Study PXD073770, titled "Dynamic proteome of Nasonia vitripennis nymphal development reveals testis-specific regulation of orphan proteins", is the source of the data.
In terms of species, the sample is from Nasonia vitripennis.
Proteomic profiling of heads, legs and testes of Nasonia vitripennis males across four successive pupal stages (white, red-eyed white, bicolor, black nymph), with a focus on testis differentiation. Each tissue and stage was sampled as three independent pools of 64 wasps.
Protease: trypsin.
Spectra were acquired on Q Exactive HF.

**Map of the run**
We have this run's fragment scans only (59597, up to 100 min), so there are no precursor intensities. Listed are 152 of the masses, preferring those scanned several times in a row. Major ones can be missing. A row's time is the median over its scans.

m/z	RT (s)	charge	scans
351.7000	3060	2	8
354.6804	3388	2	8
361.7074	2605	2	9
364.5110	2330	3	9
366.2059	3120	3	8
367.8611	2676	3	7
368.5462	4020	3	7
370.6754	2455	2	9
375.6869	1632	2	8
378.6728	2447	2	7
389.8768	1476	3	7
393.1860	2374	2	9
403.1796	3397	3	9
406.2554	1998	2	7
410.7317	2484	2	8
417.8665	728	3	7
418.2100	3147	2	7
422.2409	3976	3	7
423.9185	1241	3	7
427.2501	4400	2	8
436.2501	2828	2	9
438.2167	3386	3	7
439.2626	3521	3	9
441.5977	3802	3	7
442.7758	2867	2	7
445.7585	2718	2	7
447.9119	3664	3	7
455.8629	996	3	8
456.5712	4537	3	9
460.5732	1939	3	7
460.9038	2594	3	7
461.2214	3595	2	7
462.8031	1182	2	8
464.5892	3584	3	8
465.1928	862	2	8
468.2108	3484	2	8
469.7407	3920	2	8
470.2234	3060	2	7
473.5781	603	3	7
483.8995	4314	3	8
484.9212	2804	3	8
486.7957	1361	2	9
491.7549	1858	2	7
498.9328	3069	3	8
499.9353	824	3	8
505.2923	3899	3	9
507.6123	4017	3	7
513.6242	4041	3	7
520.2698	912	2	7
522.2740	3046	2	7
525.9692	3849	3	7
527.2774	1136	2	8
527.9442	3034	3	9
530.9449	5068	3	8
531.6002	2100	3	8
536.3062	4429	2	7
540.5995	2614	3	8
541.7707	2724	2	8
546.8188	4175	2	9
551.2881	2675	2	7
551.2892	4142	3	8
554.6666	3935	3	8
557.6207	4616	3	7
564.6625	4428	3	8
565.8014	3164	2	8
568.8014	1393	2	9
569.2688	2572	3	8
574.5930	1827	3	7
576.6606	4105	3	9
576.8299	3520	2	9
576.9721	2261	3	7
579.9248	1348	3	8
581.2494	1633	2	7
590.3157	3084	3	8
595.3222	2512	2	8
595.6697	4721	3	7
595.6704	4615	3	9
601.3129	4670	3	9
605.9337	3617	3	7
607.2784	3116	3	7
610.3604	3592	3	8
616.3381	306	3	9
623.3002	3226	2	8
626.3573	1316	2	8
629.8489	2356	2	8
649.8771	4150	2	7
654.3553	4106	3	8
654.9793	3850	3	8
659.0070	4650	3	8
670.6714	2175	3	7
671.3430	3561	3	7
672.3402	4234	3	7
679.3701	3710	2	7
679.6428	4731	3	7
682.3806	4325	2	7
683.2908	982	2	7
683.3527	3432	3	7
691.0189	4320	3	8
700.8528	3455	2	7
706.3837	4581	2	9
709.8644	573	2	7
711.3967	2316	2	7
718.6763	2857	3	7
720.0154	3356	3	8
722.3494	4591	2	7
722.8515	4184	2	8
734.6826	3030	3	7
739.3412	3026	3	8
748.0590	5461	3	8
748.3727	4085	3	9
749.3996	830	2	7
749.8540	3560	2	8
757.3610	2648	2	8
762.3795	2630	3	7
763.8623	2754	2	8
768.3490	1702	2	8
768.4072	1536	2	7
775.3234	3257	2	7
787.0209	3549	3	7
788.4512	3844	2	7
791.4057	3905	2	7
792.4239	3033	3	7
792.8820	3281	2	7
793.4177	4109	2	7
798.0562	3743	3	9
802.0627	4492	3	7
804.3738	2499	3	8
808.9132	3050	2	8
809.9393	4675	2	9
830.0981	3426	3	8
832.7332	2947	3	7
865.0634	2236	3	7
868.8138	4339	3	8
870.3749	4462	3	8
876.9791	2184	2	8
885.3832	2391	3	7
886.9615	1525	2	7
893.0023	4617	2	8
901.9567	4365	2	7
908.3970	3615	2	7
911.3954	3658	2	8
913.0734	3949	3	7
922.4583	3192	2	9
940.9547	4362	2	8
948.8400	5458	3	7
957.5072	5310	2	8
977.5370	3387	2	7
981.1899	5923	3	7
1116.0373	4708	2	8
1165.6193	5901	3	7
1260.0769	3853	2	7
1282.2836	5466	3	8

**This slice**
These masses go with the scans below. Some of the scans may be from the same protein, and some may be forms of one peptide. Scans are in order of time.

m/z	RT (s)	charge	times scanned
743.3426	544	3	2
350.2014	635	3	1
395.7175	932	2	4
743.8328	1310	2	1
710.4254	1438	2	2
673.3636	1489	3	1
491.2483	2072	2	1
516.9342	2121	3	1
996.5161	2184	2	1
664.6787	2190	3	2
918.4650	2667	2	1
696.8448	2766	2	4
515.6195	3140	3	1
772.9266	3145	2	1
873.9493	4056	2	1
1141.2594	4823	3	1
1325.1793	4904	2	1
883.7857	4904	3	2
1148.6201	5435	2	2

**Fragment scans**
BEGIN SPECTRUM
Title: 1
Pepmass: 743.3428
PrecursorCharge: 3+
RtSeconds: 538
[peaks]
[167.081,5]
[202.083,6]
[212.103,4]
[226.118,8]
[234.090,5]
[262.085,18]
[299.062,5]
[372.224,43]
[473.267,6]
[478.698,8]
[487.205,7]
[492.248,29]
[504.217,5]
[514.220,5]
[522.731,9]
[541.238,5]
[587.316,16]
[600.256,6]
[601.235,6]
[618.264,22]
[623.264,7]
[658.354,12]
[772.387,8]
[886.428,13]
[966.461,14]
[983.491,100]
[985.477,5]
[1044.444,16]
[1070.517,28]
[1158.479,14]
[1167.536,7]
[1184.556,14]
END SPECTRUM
Candidates, best first: {"C(cam)TNKNPSGNANSPNNANTPQK": "99%"}
Protein: CCHC-type domain-containing protein (100116612, A0A7M7G1J8)
Assignments:
ion	m/z
NS internal	202.083
NP internal	212.103
PQ internal	226.118
a2	234.090
b2	262.085
y3	372.224
y4	473.267
b9-17(2+)	478.698
b9(2+)	487.205
y9(2+)	492.248
b4	504.217
b10-17(2+)	514.220
b10(2+)	522.731
y5	587.316
b5-18	600.256
b5-17	601.235
b5	618.264
b12(2+)	623.264
y6	658.354
y7	772.387
y8	886.428
y9-17	966.461
y9	983.491
b10	1044.444
y10	1070.517
b11	1158.479
y11-17	1167.536
y11	1184.556

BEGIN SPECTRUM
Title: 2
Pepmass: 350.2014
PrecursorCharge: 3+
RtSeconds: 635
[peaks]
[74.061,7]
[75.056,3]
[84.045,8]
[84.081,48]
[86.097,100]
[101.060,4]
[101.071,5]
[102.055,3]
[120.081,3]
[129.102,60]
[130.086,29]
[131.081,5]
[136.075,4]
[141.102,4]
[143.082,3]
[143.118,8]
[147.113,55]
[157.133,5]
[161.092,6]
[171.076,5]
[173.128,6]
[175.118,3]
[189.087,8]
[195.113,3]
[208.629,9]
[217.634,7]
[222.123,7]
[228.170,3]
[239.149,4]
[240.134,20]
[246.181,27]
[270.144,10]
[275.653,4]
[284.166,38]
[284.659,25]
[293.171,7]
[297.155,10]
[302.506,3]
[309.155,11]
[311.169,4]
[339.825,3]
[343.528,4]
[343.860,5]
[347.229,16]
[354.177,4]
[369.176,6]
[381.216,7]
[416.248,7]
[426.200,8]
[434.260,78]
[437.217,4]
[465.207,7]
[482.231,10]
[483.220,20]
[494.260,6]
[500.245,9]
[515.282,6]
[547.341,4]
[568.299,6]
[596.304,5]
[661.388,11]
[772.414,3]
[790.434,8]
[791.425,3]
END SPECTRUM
Candidates, best first: {"QKEGGISTVK with an M+2 precursor": "99%"}
Protein: SHSP domain-containing protein (100118132, A0A7M7G6A0)
Assignments:
ion	m/z
y1(2+)	74.061
immonium E-18	84.045
immonium K-17	84.081
immonium L/I	86.097
a1	101.071
immonium E	102.055
b2-18(2+)	120.081
y1-18	129.102
y1-17	130.086
y1	147.113
ST-28 internal	161.092
ST-18 internal	171.076
ST internal	189.087
y4-18(2+)	208.629
y4(2+)	217.634
y2-18	228.170
b2-18	239.149
b2-17	240.134
y2	246.181
precursor-18(3+)	343.528
precursor-17(3+)	343.860
y3	347.229
b3-17	369.176
y4-18	416.248
b4-17	426.200
y4	434.260
b5-18	482.231
b5-17	483.220
b5	500.245
y5	547.341
b6-17	596.304
y7	661.388
y8-18	772.414
y8	790.434

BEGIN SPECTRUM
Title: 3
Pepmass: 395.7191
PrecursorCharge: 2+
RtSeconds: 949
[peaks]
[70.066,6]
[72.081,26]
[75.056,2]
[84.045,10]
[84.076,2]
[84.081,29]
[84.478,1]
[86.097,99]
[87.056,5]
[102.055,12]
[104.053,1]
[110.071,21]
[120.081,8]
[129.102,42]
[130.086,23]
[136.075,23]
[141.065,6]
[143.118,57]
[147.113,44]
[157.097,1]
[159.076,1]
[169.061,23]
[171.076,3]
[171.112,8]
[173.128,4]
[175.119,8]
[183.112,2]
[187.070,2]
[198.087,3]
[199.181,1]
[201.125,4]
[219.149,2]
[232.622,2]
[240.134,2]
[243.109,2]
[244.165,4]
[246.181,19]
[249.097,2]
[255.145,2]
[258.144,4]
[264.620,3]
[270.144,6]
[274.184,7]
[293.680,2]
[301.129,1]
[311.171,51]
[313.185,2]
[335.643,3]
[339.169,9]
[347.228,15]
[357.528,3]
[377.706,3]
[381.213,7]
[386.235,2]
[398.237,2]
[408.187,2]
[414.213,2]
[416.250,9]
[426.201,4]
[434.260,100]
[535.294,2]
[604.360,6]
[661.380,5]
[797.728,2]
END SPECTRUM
Candidates, best first: {"EGGISTVK": "99%"}
Protein: SHSP domain-containing protein (100118132, A0A7M7G6A0)
Assignments:
ion	m/z
immonium V	72.081
immonium E-18	84.045
immonium K-17	84.081
immonium L/I	86.097
a1	102.055
y1-18	129.102
y1-17	130.086
GI-28 internal	143.118
y1	147.113
a2	159.076
b2-18	169.061
GI internal	171.112
IS-28 internal	173.128
IS-18 internal	183.112
b2	187.070
IS internal	201.125
GIS-18 internal	240.134
y2	246.181
GIS internal	258.144
y6-18(2+)	293.680
b4-18	339.169
y3	347.228
y4-18	416.250
b5-18	426.201
y4	434.260
y6	604.360
y7	661.380

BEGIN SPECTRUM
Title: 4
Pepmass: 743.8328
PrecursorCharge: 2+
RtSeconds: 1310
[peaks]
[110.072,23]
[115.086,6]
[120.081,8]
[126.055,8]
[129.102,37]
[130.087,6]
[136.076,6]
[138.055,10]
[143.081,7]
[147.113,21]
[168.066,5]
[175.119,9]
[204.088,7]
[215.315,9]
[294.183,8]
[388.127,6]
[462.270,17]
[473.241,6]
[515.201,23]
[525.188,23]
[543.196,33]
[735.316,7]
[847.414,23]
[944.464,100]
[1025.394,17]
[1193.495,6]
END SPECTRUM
Candidates, best first: {"C(cam)GTSHPPGAC(cam)PAFK": "90%"}
Protein: CCHC-type domain-containing protein (100116612, A0A7M7G1J8)
Assignments:
ion	m/z
immonium H	110.072
immonium F	120.081
y1-18	129.102
y1-17	130.087
y1	147.113
y2	294.183
b4-18	388.127
y4	462.270
a5	515.201
b5-18	525.188
b5	543.196
precursor-17(2+)	735.316
y8	847.414
y9	944.464
b10	1025.394
b12	1193.495

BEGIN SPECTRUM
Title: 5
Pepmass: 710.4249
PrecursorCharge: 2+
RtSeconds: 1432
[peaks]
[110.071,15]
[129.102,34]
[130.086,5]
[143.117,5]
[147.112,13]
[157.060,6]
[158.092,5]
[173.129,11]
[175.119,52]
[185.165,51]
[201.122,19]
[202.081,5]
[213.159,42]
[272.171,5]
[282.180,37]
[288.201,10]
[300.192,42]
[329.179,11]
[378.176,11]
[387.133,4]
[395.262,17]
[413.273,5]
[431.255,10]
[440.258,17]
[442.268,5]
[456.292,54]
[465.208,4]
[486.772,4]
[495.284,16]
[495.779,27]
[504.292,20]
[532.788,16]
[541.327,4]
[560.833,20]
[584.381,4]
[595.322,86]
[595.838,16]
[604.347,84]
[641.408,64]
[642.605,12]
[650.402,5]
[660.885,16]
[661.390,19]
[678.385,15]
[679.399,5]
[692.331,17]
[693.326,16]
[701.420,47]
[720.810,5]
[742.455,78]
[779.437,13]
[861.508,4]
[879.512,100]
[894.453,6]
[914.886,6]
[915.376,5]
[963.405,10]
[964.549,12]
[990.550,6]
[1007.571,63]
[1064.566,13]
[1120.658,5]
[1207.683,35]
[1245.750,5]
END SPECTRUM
Candidates, best first: {"VISIQHTGKPAIR": "99%"}
Protein: SHSP domain-containing protein (100118132, A0A7M7G6A0)
Assignments:
ion	m/z
immonium H	110.071
y1-17	158.092
IS-28 internal	173.129
y1	175.119
a2	185.165
IS internal	201.122
b2	213.159
b3-18	282.180
y2	288.201
b3	300.192
SIQ internal	329.179
b4-18	395.262
b4	413.273
y8-18(2+)	431.255
y8(2+)	440.258
ISIQ internal	442.268
y4	456.292
y9-18(2+)	495.284
y9-17(2+)	495.779
y9(2+)	504.292
b5	541.327
y10(2+)	560.833
y5	584.381
y11-17(2+)	595.838
y11(2+)	604.347
y6	641.408
y12(2+)	660.885
y12(2+) isotope	661.390
b6	678.385
precursor-18(2+)	701.420
y7	742.455
b7	779.437
y8-18	861.508
y8	879.512
b9	964.549
y9-17	990.550
y9	1007.571
y10	1120.658
y11	1207.683

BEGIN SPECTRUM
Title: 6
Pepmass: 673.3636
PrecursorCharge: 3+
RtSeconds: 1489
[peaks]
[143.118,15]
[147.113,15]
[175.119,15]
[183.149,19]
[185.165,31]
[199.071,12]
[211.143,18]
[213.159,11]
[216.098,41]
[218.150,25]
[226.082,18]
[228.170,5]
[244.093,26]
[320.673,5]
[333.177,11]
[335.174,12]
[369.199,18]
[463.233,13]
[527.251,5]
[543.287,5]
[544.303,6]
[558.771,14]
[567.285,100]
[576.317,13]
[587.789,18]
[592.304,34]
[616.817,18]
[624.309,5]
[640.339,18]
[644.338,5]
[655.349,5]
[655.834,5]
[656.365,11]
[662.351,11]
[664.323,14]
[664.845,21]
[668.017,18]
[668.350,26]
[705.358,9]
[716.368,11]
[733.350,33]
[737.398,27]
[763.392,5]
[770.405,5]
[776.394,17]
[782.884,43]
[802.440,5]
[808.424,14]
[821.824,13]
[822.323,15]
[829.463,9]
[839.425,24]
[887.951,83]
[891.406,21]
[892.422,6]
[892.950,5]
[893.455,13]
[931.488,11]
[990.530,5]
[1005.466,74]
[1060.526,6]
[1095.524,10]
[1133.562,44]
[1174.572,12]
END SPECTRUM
Candidates, best first: no reliable match

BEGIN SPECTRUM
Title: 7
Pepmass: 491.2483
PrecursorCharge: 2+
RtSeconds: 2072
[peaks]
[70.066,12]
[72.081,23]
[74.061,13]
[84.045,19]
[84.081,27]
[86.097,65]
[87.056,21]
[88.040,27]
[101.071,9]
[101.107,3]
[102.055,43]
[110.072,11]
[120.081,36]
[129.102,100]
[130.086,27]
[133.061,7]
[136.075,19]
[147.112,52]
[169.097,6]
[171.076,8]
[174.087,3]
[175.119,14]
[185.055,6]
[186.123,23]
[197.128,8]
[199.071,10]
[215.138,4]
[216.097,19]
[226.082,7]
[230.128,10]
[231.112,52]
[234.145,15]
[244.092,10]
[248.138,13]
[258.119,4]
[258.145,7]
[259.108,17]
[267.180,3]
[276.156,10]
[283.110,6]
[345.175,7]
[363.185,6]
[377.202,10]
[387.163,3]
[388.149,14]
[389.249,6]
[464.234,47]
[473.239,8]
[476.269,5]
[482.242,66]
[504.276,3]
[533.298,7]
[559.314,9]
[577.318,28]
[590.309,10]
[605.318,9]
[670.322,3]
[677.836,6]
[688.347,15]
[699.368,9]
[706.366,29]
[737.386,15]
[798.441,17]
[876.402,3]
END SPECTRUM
Candidates, best first: {"QFELSTEK": "99%"}
Protein: CCHC-type domain-containing protein (100116612, A0A7M7G1J8)
Assignments:
ion	m/z
immonium T	74.061
immonium E-18	84.045
immonium K-17	84.081
immonium L/I	86.097
a1	101.071
immonium K	101.107
immonium E	102.055
immonium F	120.081
y1-18	129.102
y1-17	130.086
y1	147.112
a2	248.138
y2-18	258.145
b2-17	259.108
y2	276.156
y6-17(2+)	345.175
y3	377.202
b3-18	387.163
b3-17	388.149
y4	464.234
precursor-18(2+)	482.242
y5	577.318
y6-18	688.347
y6	706.366

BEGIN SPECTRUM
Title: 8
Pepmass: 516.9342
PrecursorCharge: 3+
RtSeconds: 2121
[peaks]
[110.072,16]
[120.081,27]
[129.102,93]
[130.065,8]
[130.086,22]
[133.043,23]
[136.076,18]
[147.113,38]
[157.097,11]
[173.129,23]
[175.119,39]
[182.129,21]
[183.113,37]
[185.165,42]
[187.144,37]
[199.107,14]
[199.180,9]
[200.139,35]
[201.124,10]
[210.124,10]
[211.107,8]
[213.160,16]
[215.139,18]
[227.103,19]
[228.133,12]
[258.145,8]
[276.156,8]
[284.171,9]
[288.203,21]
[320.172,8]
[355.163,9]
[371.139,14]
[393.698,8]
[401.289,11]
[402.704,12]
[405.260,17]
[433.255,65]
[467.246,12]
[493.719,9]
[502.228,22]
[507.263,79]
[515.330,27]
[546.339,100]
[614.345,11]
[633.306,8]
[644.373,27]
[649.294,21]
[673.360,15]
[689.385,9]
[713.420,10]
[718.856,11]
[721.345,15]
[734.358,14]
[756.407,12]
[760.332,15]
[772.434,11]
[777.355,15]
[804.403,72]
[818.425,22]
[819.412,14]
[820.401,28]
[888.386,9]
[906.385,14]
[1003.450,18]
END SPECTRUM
Candidates, best first: {"RYLIPEQC(cam)NVEK": "99%"}
Protein: SHSP domain-containing protein (100118132, A0A7M7G6A0)
Assignments:
ion	m/z
y1-18	129.102
y1-17	130.086
immonium C(cam)	133.043
immonium Y	136.076
y1	147.113
y2-18	258.145
y2	276.156
b2	320.172
PEQ internal	355.163
a3	405.260
b3	433.255
y8-17(2+)	493.719
y8(2+)	502.228
b4	546.339
y5	649.294
y6-17	760.332
b6	772.434
y6	777.355
y7-18	888.386
y8	1003.450

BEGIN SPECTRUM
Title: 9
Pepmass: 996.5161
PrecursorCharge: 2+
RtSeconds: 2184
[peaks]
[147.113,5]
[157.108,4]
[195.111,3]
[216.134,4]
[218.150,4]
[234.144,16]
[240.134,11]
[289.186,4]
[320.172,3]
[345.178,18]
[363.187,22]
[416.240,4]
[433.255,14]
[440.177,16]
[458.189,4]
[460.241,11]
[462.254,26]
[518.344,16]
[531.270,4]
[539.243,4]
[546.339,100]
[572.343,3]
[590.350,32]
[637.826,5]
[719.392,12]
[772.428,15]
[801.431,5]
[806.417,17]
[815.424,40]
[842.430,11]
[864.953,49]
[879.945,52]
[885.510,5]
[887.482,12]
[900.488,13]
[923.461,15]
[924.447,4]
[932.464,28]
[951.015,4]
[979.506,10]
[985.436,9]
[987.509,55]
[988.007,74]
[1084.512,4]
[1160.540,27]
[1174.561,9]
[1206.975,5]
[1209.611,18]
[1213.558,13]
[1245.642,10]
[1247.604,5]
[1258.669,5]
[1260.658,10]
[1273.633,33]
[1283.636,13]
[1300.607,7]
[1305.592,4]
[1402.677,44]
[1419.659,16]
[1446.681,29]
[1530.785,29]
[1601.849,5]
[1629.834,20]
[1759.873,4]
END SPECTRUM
Against scan 8, this peptide measures about 443.24 Da heavier. Recurring here: that scan's b2, b3, b4, b6 and y1. Shifted by that mass: scan 8's y2 to 719.392 (y6 here), y8 to 1446.681 (y12 here).
Candidates, best first: {"RYLIPEQC(cam)NVEKVESK": "99%"}
Protein: SHSP domain-containing protein (100118132, A0A7M7G6A0)
Assignments:
ion	m/z
y1	147.113
y2-18	216.134
y2	234.144
b2	320.172
y3-18	345.178
y3	363.187
b3	433.255
y4	462.254
a4	518.344
b4	546.339
y5-18	572.343
y5	590.350
y6	719.392
b6	772.428
y7-17	801.431
b13-18(2+)	806.417
b13(2+)	815.424
b14(2+)	879.945
b7	900.488
b15(2+)	923.461
precursor-18(2+)	987.509
precursor-17(2+)	988.007
b9	1174.561
a10	1245.642
b10	1273.633
b11	1402.677
y12	1446.681
a13	1601.849
b13	1629.834

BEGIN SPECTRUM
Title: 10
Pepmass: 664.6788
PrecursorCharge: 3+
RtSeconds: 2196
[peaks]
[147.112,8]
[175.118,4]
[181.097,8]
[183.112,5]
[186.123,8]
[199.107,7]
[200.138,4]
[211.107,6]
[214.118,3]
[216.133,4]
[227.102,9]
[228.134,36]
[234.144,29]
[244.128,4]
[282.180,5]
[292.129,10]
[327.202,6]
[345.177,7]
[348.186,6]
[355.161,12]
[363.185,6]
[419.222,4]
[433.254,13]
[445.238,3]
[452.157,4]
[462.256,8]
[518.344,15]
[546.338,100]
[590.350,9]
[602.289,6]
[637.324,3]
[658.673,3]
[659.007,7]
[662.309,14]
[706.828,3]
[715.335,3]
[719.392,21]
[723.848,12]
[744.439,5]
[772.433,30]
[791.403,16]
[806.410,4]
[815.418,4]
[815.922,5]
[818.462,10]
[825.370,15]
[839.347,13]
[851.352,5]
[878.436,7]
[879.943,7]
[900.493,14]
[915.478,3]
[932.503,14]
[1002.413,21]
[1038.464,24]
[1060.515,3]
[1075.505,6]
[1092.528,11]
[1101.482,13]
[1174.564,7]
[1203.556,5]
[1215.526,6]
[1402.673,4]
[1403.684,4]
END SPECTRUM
The same neutral mass as scan 9, in a different charge state and at about the same time. Recurring here: that scan's b13(2+), b14(2+), y1, y2, y3, y4, y5 and y6.
Candidates, best first: {"RYLIPEQC(cam)NVEKVESK": "99%"}
Protein: SHSP domain-containing protein (100118132, A0A7M7G6A0)
Assignments:
ion	m/z
y1	147.112
NV-28 internal	186.123
PE-28 internal	199.107
NV internal	214.118
y2-18	216.133
PE internal	227.102
y2	234.144
y3-18	345.177
PEQ internal	355.161
y3	363.185
b3	433.254
y4	462.256
a4	518.344
b4	546.338
y5	590.350
y10-17(2+)	602.289
b10(2+)	637.324
precursor-18(3+)	658.673
precursor-17(3+)	659.007
y12-17(2+)	715.335
y6	719.392
y12(2+)	723.848
a6	744.439
b6	772.433
b13-18(2+)	806.410
b13(2+)	815.418
b13(2+) isotope	815.922
y7	818.462
b14(2+)	879.943
b7	900.493
y8-17	915.478
y8	932.503
b8	1060.515
y9-17	1075.505
y9	1092.528
b9	1174.564
y10-17	1203.556
b11	1402.673
b11 isotope	1403.684

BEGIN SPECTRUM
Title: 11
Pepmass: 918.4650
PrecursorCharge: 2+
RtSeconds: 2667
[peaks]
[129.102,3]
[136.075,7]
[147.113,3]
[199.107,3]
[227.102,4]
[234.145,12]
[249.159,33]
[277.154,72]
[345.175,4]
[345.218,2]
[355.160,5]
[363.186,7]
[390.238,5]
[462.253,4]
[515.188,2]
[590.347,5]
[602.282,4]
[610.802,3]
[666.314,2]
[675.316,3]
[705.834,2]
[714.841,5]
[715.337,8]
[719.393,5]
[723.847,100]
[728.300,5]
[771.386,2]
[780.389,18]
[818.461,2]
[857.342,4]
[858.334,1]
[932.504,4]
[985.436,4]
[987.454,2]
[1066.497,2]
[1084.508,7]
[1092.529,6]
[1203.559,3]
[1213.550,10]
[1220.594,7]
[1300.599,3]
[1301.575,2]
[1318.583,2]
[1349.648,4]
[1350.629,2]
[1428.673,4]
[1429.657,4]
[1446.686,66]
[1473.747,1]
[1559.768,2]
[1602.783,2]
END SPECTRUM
Compared with scan 10, the neutral mass is about 156.10 Da lighter. Shared peaks include scan 10's y3, y4, y5, y6, y7, y8, y9 and y12(2+). Shifted by that mass: scan 10's b3 to 277.154 (b2 here), b4 to 390.238 (b3 here).
Candidates, best first: {"YLIPEQC(cam)NVEKVESK": "99%"}
Protein: SHSP domain-containing protein (100118132, A0A7M7G6A0)
Assignments:
ion	m/z
y1-18	129.102
immonium Y	136.075
y1	147.113
PE-28 internal	199.107
PE internal	227.102
y2	234.145
a2	249.159
b2	277.154
y3-18	345.175
PEQ internal	355.160
y3	363.186
b3	390.238
y4	462.253
PEQC(cam) internal	515.188
y5	590.347
y10-17(2+)	602.282
y10(2+)	610.802
y11-18(2+)	666.314
y11(2+)	675.316
y12-18(2+)	714.841
y12-17(2+)	715.337
y6	719.393
y12(2+)	723.847
PEQC(cam)NV internal	728.300
y13-18(2+)	771.386
y13(2+)	780.389
y7	818.461
y8	932.504
y9	1092.529
y10-17	1203.559
y10	1220.594
y11	1349.648
y12-18	1428.673
y12-17	1429.657
y12	1446.686
b12	1473.747
y13	1559.768
b13	1602.783

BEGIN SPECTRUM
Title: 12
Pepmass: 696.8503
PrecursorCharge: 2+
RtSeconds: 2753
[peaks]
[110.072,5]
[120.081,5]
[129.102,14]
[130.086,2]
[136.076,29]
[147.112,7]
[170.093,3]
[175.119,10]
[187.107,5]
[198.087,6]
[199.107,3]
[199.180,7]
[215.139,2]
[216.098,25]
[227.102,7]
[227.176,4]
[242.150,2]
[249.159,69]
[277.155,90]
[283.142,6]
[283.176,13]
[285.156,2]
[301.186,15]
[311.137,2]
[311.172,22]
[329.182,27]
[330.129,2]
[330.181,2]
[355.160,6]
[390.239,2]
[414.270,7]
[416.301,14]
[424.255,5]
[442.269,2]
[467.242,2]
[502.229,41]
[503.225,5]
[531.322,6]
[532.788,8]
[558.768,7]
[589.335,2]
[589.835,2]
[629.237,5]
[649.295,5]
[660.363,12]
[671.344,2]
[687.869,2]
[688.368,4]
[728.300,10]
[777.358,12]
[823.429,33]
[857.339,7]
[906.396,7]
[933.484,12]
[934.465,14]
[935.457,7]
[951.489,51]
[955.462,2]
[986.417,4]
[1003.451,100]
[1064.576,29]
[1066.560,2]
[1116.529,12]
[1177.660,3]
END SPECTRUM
Against scan 8, this peptide measures about 156.09 Da lighter. Recurring here: scan 8's y1, y5, y6, y8 and y8(2+). Moved by the same mass: scan 8's b3 to 277.155 (b2 here), b4 to 390.239 (b3 here).
Candidates, best first: {"YLIPEQC(cam)NVEK": "90%"}
Protein: SHSP domain-containing protein (100118132, A0A7M7G6A0)
Assignments:
ion	m/z
y1-18	129.102
y1-17	130.086
immonium Y	136.076
y1	147.112
PE-28 internal	199.107
LI-28 internal	199.180
PE internal	227.102
LI internal	227.176
a2	249.159
b2	277.155
PEQ internal	355.160
b3	390.239
y8(2+)	502.229
y9(2+)	558.768
PEQC(cam)N internal	629.237
y5	649.295
PEQC(cam)NV internal	728.300
y6	777.358
y7	906.396
y8-17	986.417
y8	1003.451
y9	1116.529
Probably mixed in: GGTLIQYEDKLR [z=2] - y1 175.119, b3 216.098, b4 329.182, y4 531.322, y5 660.363, y6 823.429, y7 951.489, y8 1064.576, y9 1177.660

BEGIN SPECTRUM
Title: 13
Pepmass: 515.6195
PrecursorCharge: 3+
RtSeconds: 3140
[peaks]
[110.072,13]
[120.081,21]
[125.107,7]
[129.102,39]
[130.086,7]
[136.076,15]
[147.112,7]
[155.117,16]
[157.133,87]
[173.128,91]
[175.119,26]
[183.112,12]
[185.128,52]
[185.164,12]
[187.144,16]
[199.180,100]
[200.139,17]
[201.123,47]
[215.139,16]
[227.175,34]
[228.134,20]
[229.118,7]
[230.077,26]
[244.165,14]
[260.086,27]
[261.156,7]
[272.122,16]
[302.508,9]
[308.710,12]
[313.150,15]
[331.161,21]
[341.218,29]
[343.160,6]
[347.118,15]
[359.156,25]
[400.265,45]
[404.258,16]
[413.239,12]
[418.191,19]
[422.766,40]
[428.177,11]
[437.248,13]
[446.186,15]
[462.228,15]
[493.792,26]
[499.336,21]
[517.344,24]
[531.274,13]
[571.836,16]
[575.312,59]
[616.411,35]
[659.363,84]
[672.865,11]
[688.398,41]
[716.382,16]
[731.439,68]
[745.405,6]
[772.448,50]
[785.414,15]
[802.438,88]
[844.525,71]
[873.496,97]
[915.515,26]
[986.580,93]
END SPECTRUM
Candidates, best first: {"LSSDGVLTIC(cam)VPRK": "99%"}
Protein: SHSP domain-containing protein (100118132, A0A7M7G6A0)
Assignments:
ion	m/z
y1-18	129.102
y1-17	130.086
y1	147.112
a2	173.128
b2-18	183.112
b2	201.123
SDG internal	260.086
DGV internal	272.122
SSDG internal	347.118
SDGV internal	359.156
y3	400.265
y7(2+)	437.248
y8(2+)	493.792
y4	499.336
y10(2+)	571.836
y5	659.363
y12(2+)	672.865
y13(2+)	716.382
y6	772.448
y7	873.496
y8	986.580
Probably mixed in: AIIDVLTKR [z=2] - y1 175.119, b2 185.128, y3 404.258, b4 413.239, y4 517.344, y5 616.411, y6 731.439, y7 844.525

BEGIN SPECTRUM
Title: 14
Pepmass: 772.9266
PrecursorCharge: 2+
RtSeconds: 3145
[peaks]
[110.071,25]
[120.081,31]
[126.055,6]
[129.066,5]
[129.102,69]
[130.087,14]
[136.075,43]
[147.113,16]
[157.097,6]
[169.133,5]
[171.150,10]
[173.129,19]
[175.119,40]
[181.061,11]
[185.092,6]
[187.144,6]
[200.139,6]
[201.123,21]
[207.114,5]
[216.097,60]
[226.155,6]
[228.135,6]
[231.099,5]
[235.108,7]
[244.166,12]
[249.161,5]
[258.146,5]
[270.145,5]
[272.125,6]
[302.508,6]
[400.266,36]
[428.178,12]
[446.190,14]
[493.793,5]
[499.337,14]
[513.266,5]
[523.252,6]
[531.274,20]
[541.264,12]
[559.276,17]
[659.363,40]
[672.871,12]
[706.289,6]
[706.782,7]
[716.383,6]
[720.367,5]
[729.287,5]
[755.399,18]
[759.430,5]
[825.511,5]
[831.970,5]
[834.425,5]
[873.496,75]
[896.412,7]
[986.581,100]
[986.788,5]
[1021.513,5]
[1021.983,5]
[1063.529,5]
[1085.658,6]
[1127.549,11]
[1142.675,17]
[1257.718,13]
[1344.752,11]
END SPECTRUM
The same neutral mass as scan 13, at another charge and at about the same time. The peaks in common include scan 13's y3, y4, y5, y7, y8, y8(2+), y12(2+) and y13(2+).
Candidates, best first: {"LSSDGVLTIC(cam)VPRK": "99%"}
Protein: SHSP domain-containing protein (100118132, A0A7M7G6A0)
Assignments:
ion	m/z
y1-18	129.102
y1-17	130.087
y1	147.113
GV internal	157.097
a2	173.129
b2	201.123
b3-18	270.145
DGV internal	272.125
y3	400.266
y8(2+)	493.793
y4	499.337
a6	531.274
b6-18	541.264
b6	559.276
y5	659.363
y12(2+)	672.871
y13(2+)	716.383
b8-18	755.399
y7	873.496
y8	986.581
y9	1085.658
y10	1142.675
y11	1257.718
y12	1344.752

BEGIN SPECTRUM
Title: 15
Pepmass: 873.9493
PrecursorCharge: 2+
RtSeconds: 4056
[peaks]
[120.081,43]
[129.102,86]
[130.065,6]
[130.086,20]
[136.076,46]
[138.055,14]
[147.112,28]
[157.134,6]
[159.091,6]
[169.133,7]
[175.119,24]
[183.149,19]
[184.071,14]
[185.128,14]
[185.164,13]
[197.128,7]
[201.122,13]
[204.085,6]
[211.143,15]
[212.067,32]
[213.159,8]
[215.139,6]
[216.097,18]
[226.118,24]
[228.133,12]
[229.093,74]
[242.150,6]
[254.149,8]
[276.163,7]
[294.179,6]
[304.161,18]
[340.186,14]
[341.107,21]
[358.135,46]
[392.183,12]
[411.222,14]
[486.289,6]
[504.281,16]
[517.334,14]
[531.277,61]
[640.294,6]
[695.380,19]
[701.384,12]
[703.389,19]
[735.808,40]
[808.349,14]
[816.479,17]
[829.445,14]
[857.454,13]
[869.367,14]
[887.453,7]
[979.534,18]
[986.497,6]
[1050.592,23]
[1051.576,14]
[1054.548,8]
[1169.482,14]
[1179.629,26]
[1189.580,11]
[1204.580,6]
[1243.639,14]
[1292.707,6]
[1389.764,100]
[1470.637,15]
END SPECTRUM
Candidates, best first: {"NNEPIEAYIADLKEK": "99%"}
Protein: CCHC-type domain-containing protein (100116612, A0A7M7G1J8)
Assignments:
ion	m/z
y1-18	129.102
y1-17	130.086
immonium Y	136.076
y1	147.112
IA-28 internal	157.134
PI-28 internal	183.149
IA internal	185.128
PI internal	211.143
b2-17	212.067
b2	229.093
EPI internal	340.186
b3-17	341.107
b3	358.135
PIEA internal	411.222
y4	517.334
y12(2+)	695.380
y6	703.389
y7	816.479
y8	979.534
y9	1050.592
y10	1179.629
y11	1292.707
y12	1389.764

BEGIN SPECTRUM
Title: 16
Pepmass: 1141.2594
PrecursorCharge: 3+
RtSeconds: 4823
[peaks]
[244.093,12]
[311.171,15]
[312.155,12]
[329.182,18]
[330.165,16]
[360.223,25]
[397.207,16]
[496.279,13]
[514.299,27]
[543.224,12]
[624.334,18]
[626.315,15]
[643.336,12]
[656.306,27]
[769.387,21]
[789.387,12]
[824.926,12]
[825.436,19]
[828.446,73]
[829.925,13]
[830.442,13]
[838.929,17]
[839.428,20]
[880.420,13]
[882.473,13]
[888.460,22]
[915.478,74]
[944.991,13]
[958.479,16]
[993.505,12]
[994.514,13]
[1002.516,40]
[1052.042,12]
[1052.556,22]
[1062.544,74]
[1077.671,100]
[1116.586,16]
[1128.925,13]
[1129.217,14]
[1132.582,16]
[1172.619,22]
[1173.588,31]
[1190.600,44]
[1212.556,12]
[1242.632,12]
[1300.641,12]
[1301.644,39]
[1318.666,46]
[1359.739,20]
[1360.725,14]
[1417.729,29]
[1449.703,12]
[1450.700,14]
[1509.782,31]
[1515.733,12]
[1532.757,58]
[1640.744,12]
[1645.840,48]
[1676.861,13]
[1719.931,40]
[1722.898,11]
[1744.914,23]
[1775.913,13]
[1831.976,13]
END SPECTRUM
Candidates, best first: {"EGGISTVKADKDTFQVVLDVQQFSPEEINVK with an M+1 precursor": "90%"}
Protein: SHSP domain-containing protein (100118132, A0A7M7G6A0)
Assignments:
ion	m/z
b3	244.093
y3	360.223
b7-18	626.315
b15(2+)	789.387
b9-18	825.436
y7	828.446
b16-18(2+)	829.925
b16(2+)	838.929
b16(2+) isotope	839.428
b17(2+)	888.460
y8	915.478
b18(2+)	944.991
b10	958.479
b19-18(2+)	993.505
b19(2+)	1002.516
b20(2+)	1052.042
y9	1062.544
y10-17	1173.588
y10	1190.600
y11-18	1300.641
y11-17	1301.644
y11	1318.666
y12	1417.729
b14	1449.703
b14 isotope	1450.700
y13-17	1515.733
y13	1532.757
y14	1645.840
b16	1676.861
y15	1744.914
b17	1775.913

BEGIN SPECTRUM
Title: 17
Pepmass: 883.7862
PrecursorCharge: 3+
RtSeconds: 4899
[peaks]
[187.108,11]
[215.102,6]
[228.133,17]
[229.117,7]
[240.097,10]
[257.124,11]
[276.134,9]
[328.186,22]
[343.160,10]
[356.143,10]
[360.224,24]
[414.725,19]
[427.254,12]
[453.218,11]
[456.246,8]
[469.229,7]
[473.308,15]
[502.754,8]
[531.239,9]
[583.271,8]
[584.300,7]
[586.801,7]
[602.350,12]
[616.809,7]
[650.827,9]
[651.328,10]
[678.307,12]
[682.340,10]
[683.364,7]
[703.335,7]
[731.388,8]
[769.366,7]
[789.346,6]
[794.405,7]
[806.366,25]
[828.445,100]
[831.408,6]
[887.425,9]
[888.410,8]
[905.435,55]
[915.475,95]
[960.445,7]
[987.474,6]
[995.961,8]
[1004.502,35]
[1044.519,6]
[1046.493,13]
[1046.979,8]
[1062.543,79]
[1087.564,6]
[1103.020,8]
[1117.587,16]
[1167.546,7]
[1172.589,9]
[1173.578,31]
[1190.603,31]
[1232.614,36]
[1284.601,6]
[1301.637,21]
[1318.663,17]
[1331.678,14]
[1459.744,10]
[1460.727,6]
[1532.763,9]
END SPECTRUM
Candidates, best first: {"ADKDTFQVVLDVQQFSPEEINVK": "99%"}
Protein: SHSP domain-containing protein (100118132, A0A7M7G6A0)
Assignments:
ion	m/z
DV-28 internal	187.108
DV internal	215.102
QV internal	228.133
LD internal	229.117
QQ internal	257.124
FQ internal	276.134
VLD internal	328.186
DVQ internal	343.160
PEE internal	356.143
y3	360.224
y7(2+)	414.725
VVLD internal	427.254
b8(2+)	453.218
LDVQ internal	456.246
PEEI internal	469.229
y4	473.308
b9(2+)	502.754
b5	531.239
PEEIN internal	583.271
y10-18(2+)	586.801
y5	602.350
b11(2+)	616.809
y11-18(2+)	650.827
y11-18(2+) isotope	651.328
b6	678.307
PEEINV internal	682.340
y6	731.388
b7-17	789.346
b14(2+)	794.405
b7	806.366
y7	828.445
b8-18	887.425
b8-17	888.410
b8	905.435
y8	915.475
b9-17	987.474
b9	1004.502
y9	1062.543
b10	1117.587
y10-18	1172.589
y10-17	1173.578
y10	1190.603
b11	1232.614
y11-17	1301.637
y11	1318.663
b12	1331.678
b13	1459.744
y13	1532.763

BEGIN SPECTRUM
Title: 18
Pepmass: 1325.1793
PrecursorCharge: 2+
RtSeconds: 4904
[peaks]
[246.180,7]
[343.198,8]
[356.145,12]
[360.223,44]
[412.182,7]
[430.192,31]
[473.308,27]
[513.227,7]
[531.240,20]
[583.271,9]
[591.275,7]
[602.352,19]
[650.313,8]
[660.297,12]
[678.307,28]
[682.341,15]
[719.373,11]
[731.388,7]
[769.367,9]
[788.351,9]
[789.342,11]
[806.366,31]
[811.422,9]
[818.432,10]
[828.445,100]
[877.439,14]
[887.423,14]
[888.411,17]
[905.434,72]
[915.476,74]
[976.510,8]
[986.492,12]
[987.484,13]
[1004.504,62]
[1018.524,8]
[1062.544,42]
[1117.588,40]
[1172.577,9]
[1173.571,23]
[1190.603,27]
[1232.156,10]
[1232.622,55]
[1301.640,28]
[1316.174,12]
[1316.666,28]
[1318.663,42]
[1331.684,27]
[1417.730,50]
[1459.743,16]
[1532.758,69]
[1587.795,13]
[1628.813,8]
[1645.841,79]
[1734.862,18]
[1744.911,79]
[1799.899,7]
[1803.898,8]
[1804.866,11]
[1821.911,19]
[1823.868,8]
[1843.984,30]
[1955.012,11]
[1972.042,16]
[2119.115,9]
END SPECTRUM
The same neutral mass as scan 17, in a different charge state and at about the same time. Shared peaks include scan 17's y5, y6, y7, y8, y9, y10, y11 and y13.
Candidates, best first: {"ADKDTFQVVLDVQQFSPEEINVK": "99%"}
Protein: SHSP domain-containing protein (100118132, A0A7M7G6A0)
Assignments:
ion	m/z
y2	246.180
y3-17	343.198
PEE internal	356.145
y3	360.223
b4-18	412.182
b4	430.192
y4	473.308
b5-18	513.227
b5	531.240
PEEIN internal	583.271
y5	602.352
a6	650.313
b6-18	660.297
b6	678.307
PEEINV internal	682.341
y6	731.388
b7-18	788.351
b7-17	789.342
b7	806.366
y7-17	811.422
y7	828.445
a8	877.439
b8-18	887.423
b8-17	888.411
b8	905.434
y8	915.476
a9	976.510
b9-18	986.492
b9-17	987.484
b9	1004.504
y9	1062.544
b10	1117.588
y10-17	1173.571
y10	1190.603
b11	1232.622
y11-17	1301.640
precursor-18(2+)	1316.174
precursor-17(2+)	1316.666
y11	1318.663
b12	1331.684
y12	1417.730
b13	1459.743
y13	1532.758
b14	1587.795
y14-17	1628.813
y14	1645.841
b15	1734.862
y15	1744.911
b16-18	1803.898
b16-17	1804.866
b16	1821.911
y16	1843.984
y17-17	1955.012
y17	1972.042
y18	2119.115

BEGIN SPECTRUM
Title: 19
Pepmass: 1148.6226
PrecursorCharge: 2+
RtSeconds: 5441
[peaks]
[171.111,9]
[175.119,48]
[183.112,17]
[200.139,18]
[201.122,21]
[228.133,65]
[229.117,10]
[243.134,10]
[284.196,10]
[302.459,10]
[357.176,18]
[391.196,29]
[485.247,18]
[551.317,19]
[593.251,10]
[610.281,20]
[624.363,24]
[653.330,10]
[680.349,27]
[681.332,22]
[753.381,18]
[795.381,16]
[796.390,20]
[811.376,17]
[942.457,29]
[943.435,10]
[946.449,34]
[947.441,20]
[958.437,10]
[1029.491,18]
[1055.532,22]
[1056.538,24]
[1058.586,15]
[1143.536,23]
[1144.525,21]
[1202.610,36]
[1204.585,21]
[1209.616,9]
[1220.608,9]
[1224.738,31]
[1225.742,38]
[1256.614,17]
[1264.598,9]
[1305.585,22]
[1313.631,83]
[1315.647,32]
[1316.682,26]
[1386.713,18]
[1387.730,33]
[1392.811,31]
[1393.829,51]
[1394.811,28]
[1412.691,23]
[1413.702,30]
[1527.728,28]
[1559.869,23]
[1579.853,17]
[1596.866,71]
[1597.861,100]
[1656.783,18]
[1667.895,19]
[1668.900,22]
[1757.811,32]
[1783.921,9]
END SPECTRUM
Candidates, best first: unidentified
Several fragments fit a peptide of similar m/z: LNYFTEDVGLNAFYYYFR [z=2] - y1 175.119, b2 228.133, b3 391.196, y3 485.247, y5 811.376, y9 1256.614, y10 1313.631, y11 1412.691, y12 1527.728, y14 1757.811

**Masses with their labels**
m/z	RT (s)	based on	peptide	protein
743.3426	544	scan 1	C(cam)TNKNPSGNANSPNNANTPQK	CCHC-type domain-containing protein (A0A7M7G1J8)
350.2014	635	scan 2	QKEGGISTVK with an M+2 precursor	SHSP domain-containing protein (A0A7M7G6A0)
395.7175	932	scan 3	EGGISTVK	SHSP domain-containing protein (A0A7M7G6A0)
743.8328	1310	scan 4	C(cam)GTSHPPGAC(cam)PAFK	CCHC-type domain-containing protein (A0A7M7G1J8)
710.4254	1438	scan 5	VISIQHTGKPAIR	SHSP domain-containing protein (A0A7M7G6A0)
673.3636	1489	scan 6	not assigned	-
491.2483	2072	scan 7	QFELSTEK	CCHC-type domain-containing protein (A0A7M7G1J8)
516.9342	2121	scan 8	RYLIPEQC(cam)NVEK	SHSP domain-containing protein (A0A7M7G6A0)
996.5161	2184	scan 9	RYLIPEQC(cam)NVEKVESK	SHSP domain-containing protein (A0A7M7G6A0)
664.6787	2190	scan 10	RYLIPEQC(cam)NVEKVESK	SHSP domain-containing protein (A0A7M7G6A0)
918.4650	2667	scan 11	YLIPEQC(cam)NVEKVESK	SHSP domain-containing protein (A0A7M7G6A0)
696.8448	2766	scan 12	YLIPEQC(cam)NVEK	SHSP domain-containing protein (A0A7M7G6A0)
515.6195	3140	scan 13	LSSDGVLTIC(cam)VPRK	SHSP domain-containing protein (A0A7M7G6A0)
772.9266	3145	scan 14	LSSDGVLTIC(cam)VPRK	SHSP domain-containing protein (A0A7M7G6A0)
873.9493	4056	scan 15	NNEPIEAYIADLKEK	CCHC-type domain-containing protein (A0A7M7G1J8)
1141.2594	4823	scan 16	EGGISTVKADKDTFQVVLDVQQFSPEEINVK with an M+1 precursor	SHSP domain-containing protein (A0A7M7G6A0)
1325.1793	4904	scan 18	ADKDTFQVVLDVQQFSPEEINVK	SHSP domain-containing protein (A0A7M7G6A0)
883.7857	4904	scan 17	ADKDTFQVVLDVQQFSPEEINVK	SHSP domain-containing protein (A0A7M7G6A0)
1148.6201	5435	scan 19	not assigned	-

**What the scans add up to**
- Scans 1, 4, 7 and 15: 4 peptides of CCHC-type domain-containing protein (100116612, A0A7M7G1J8). These scans cover residues 105-119, 167-174, 212-225 and 241-261 of its 281 residues.
- Scans 2, 3, 5, 8, 9, 10, 11, 12, 13, 14, 16, 17 and 18: 10 peptides of SHSP domain-containing protein (100118132, A0A7M7G6A0). These scans cover residues 81-113, 142-171 and 182-194 of its 208 residues.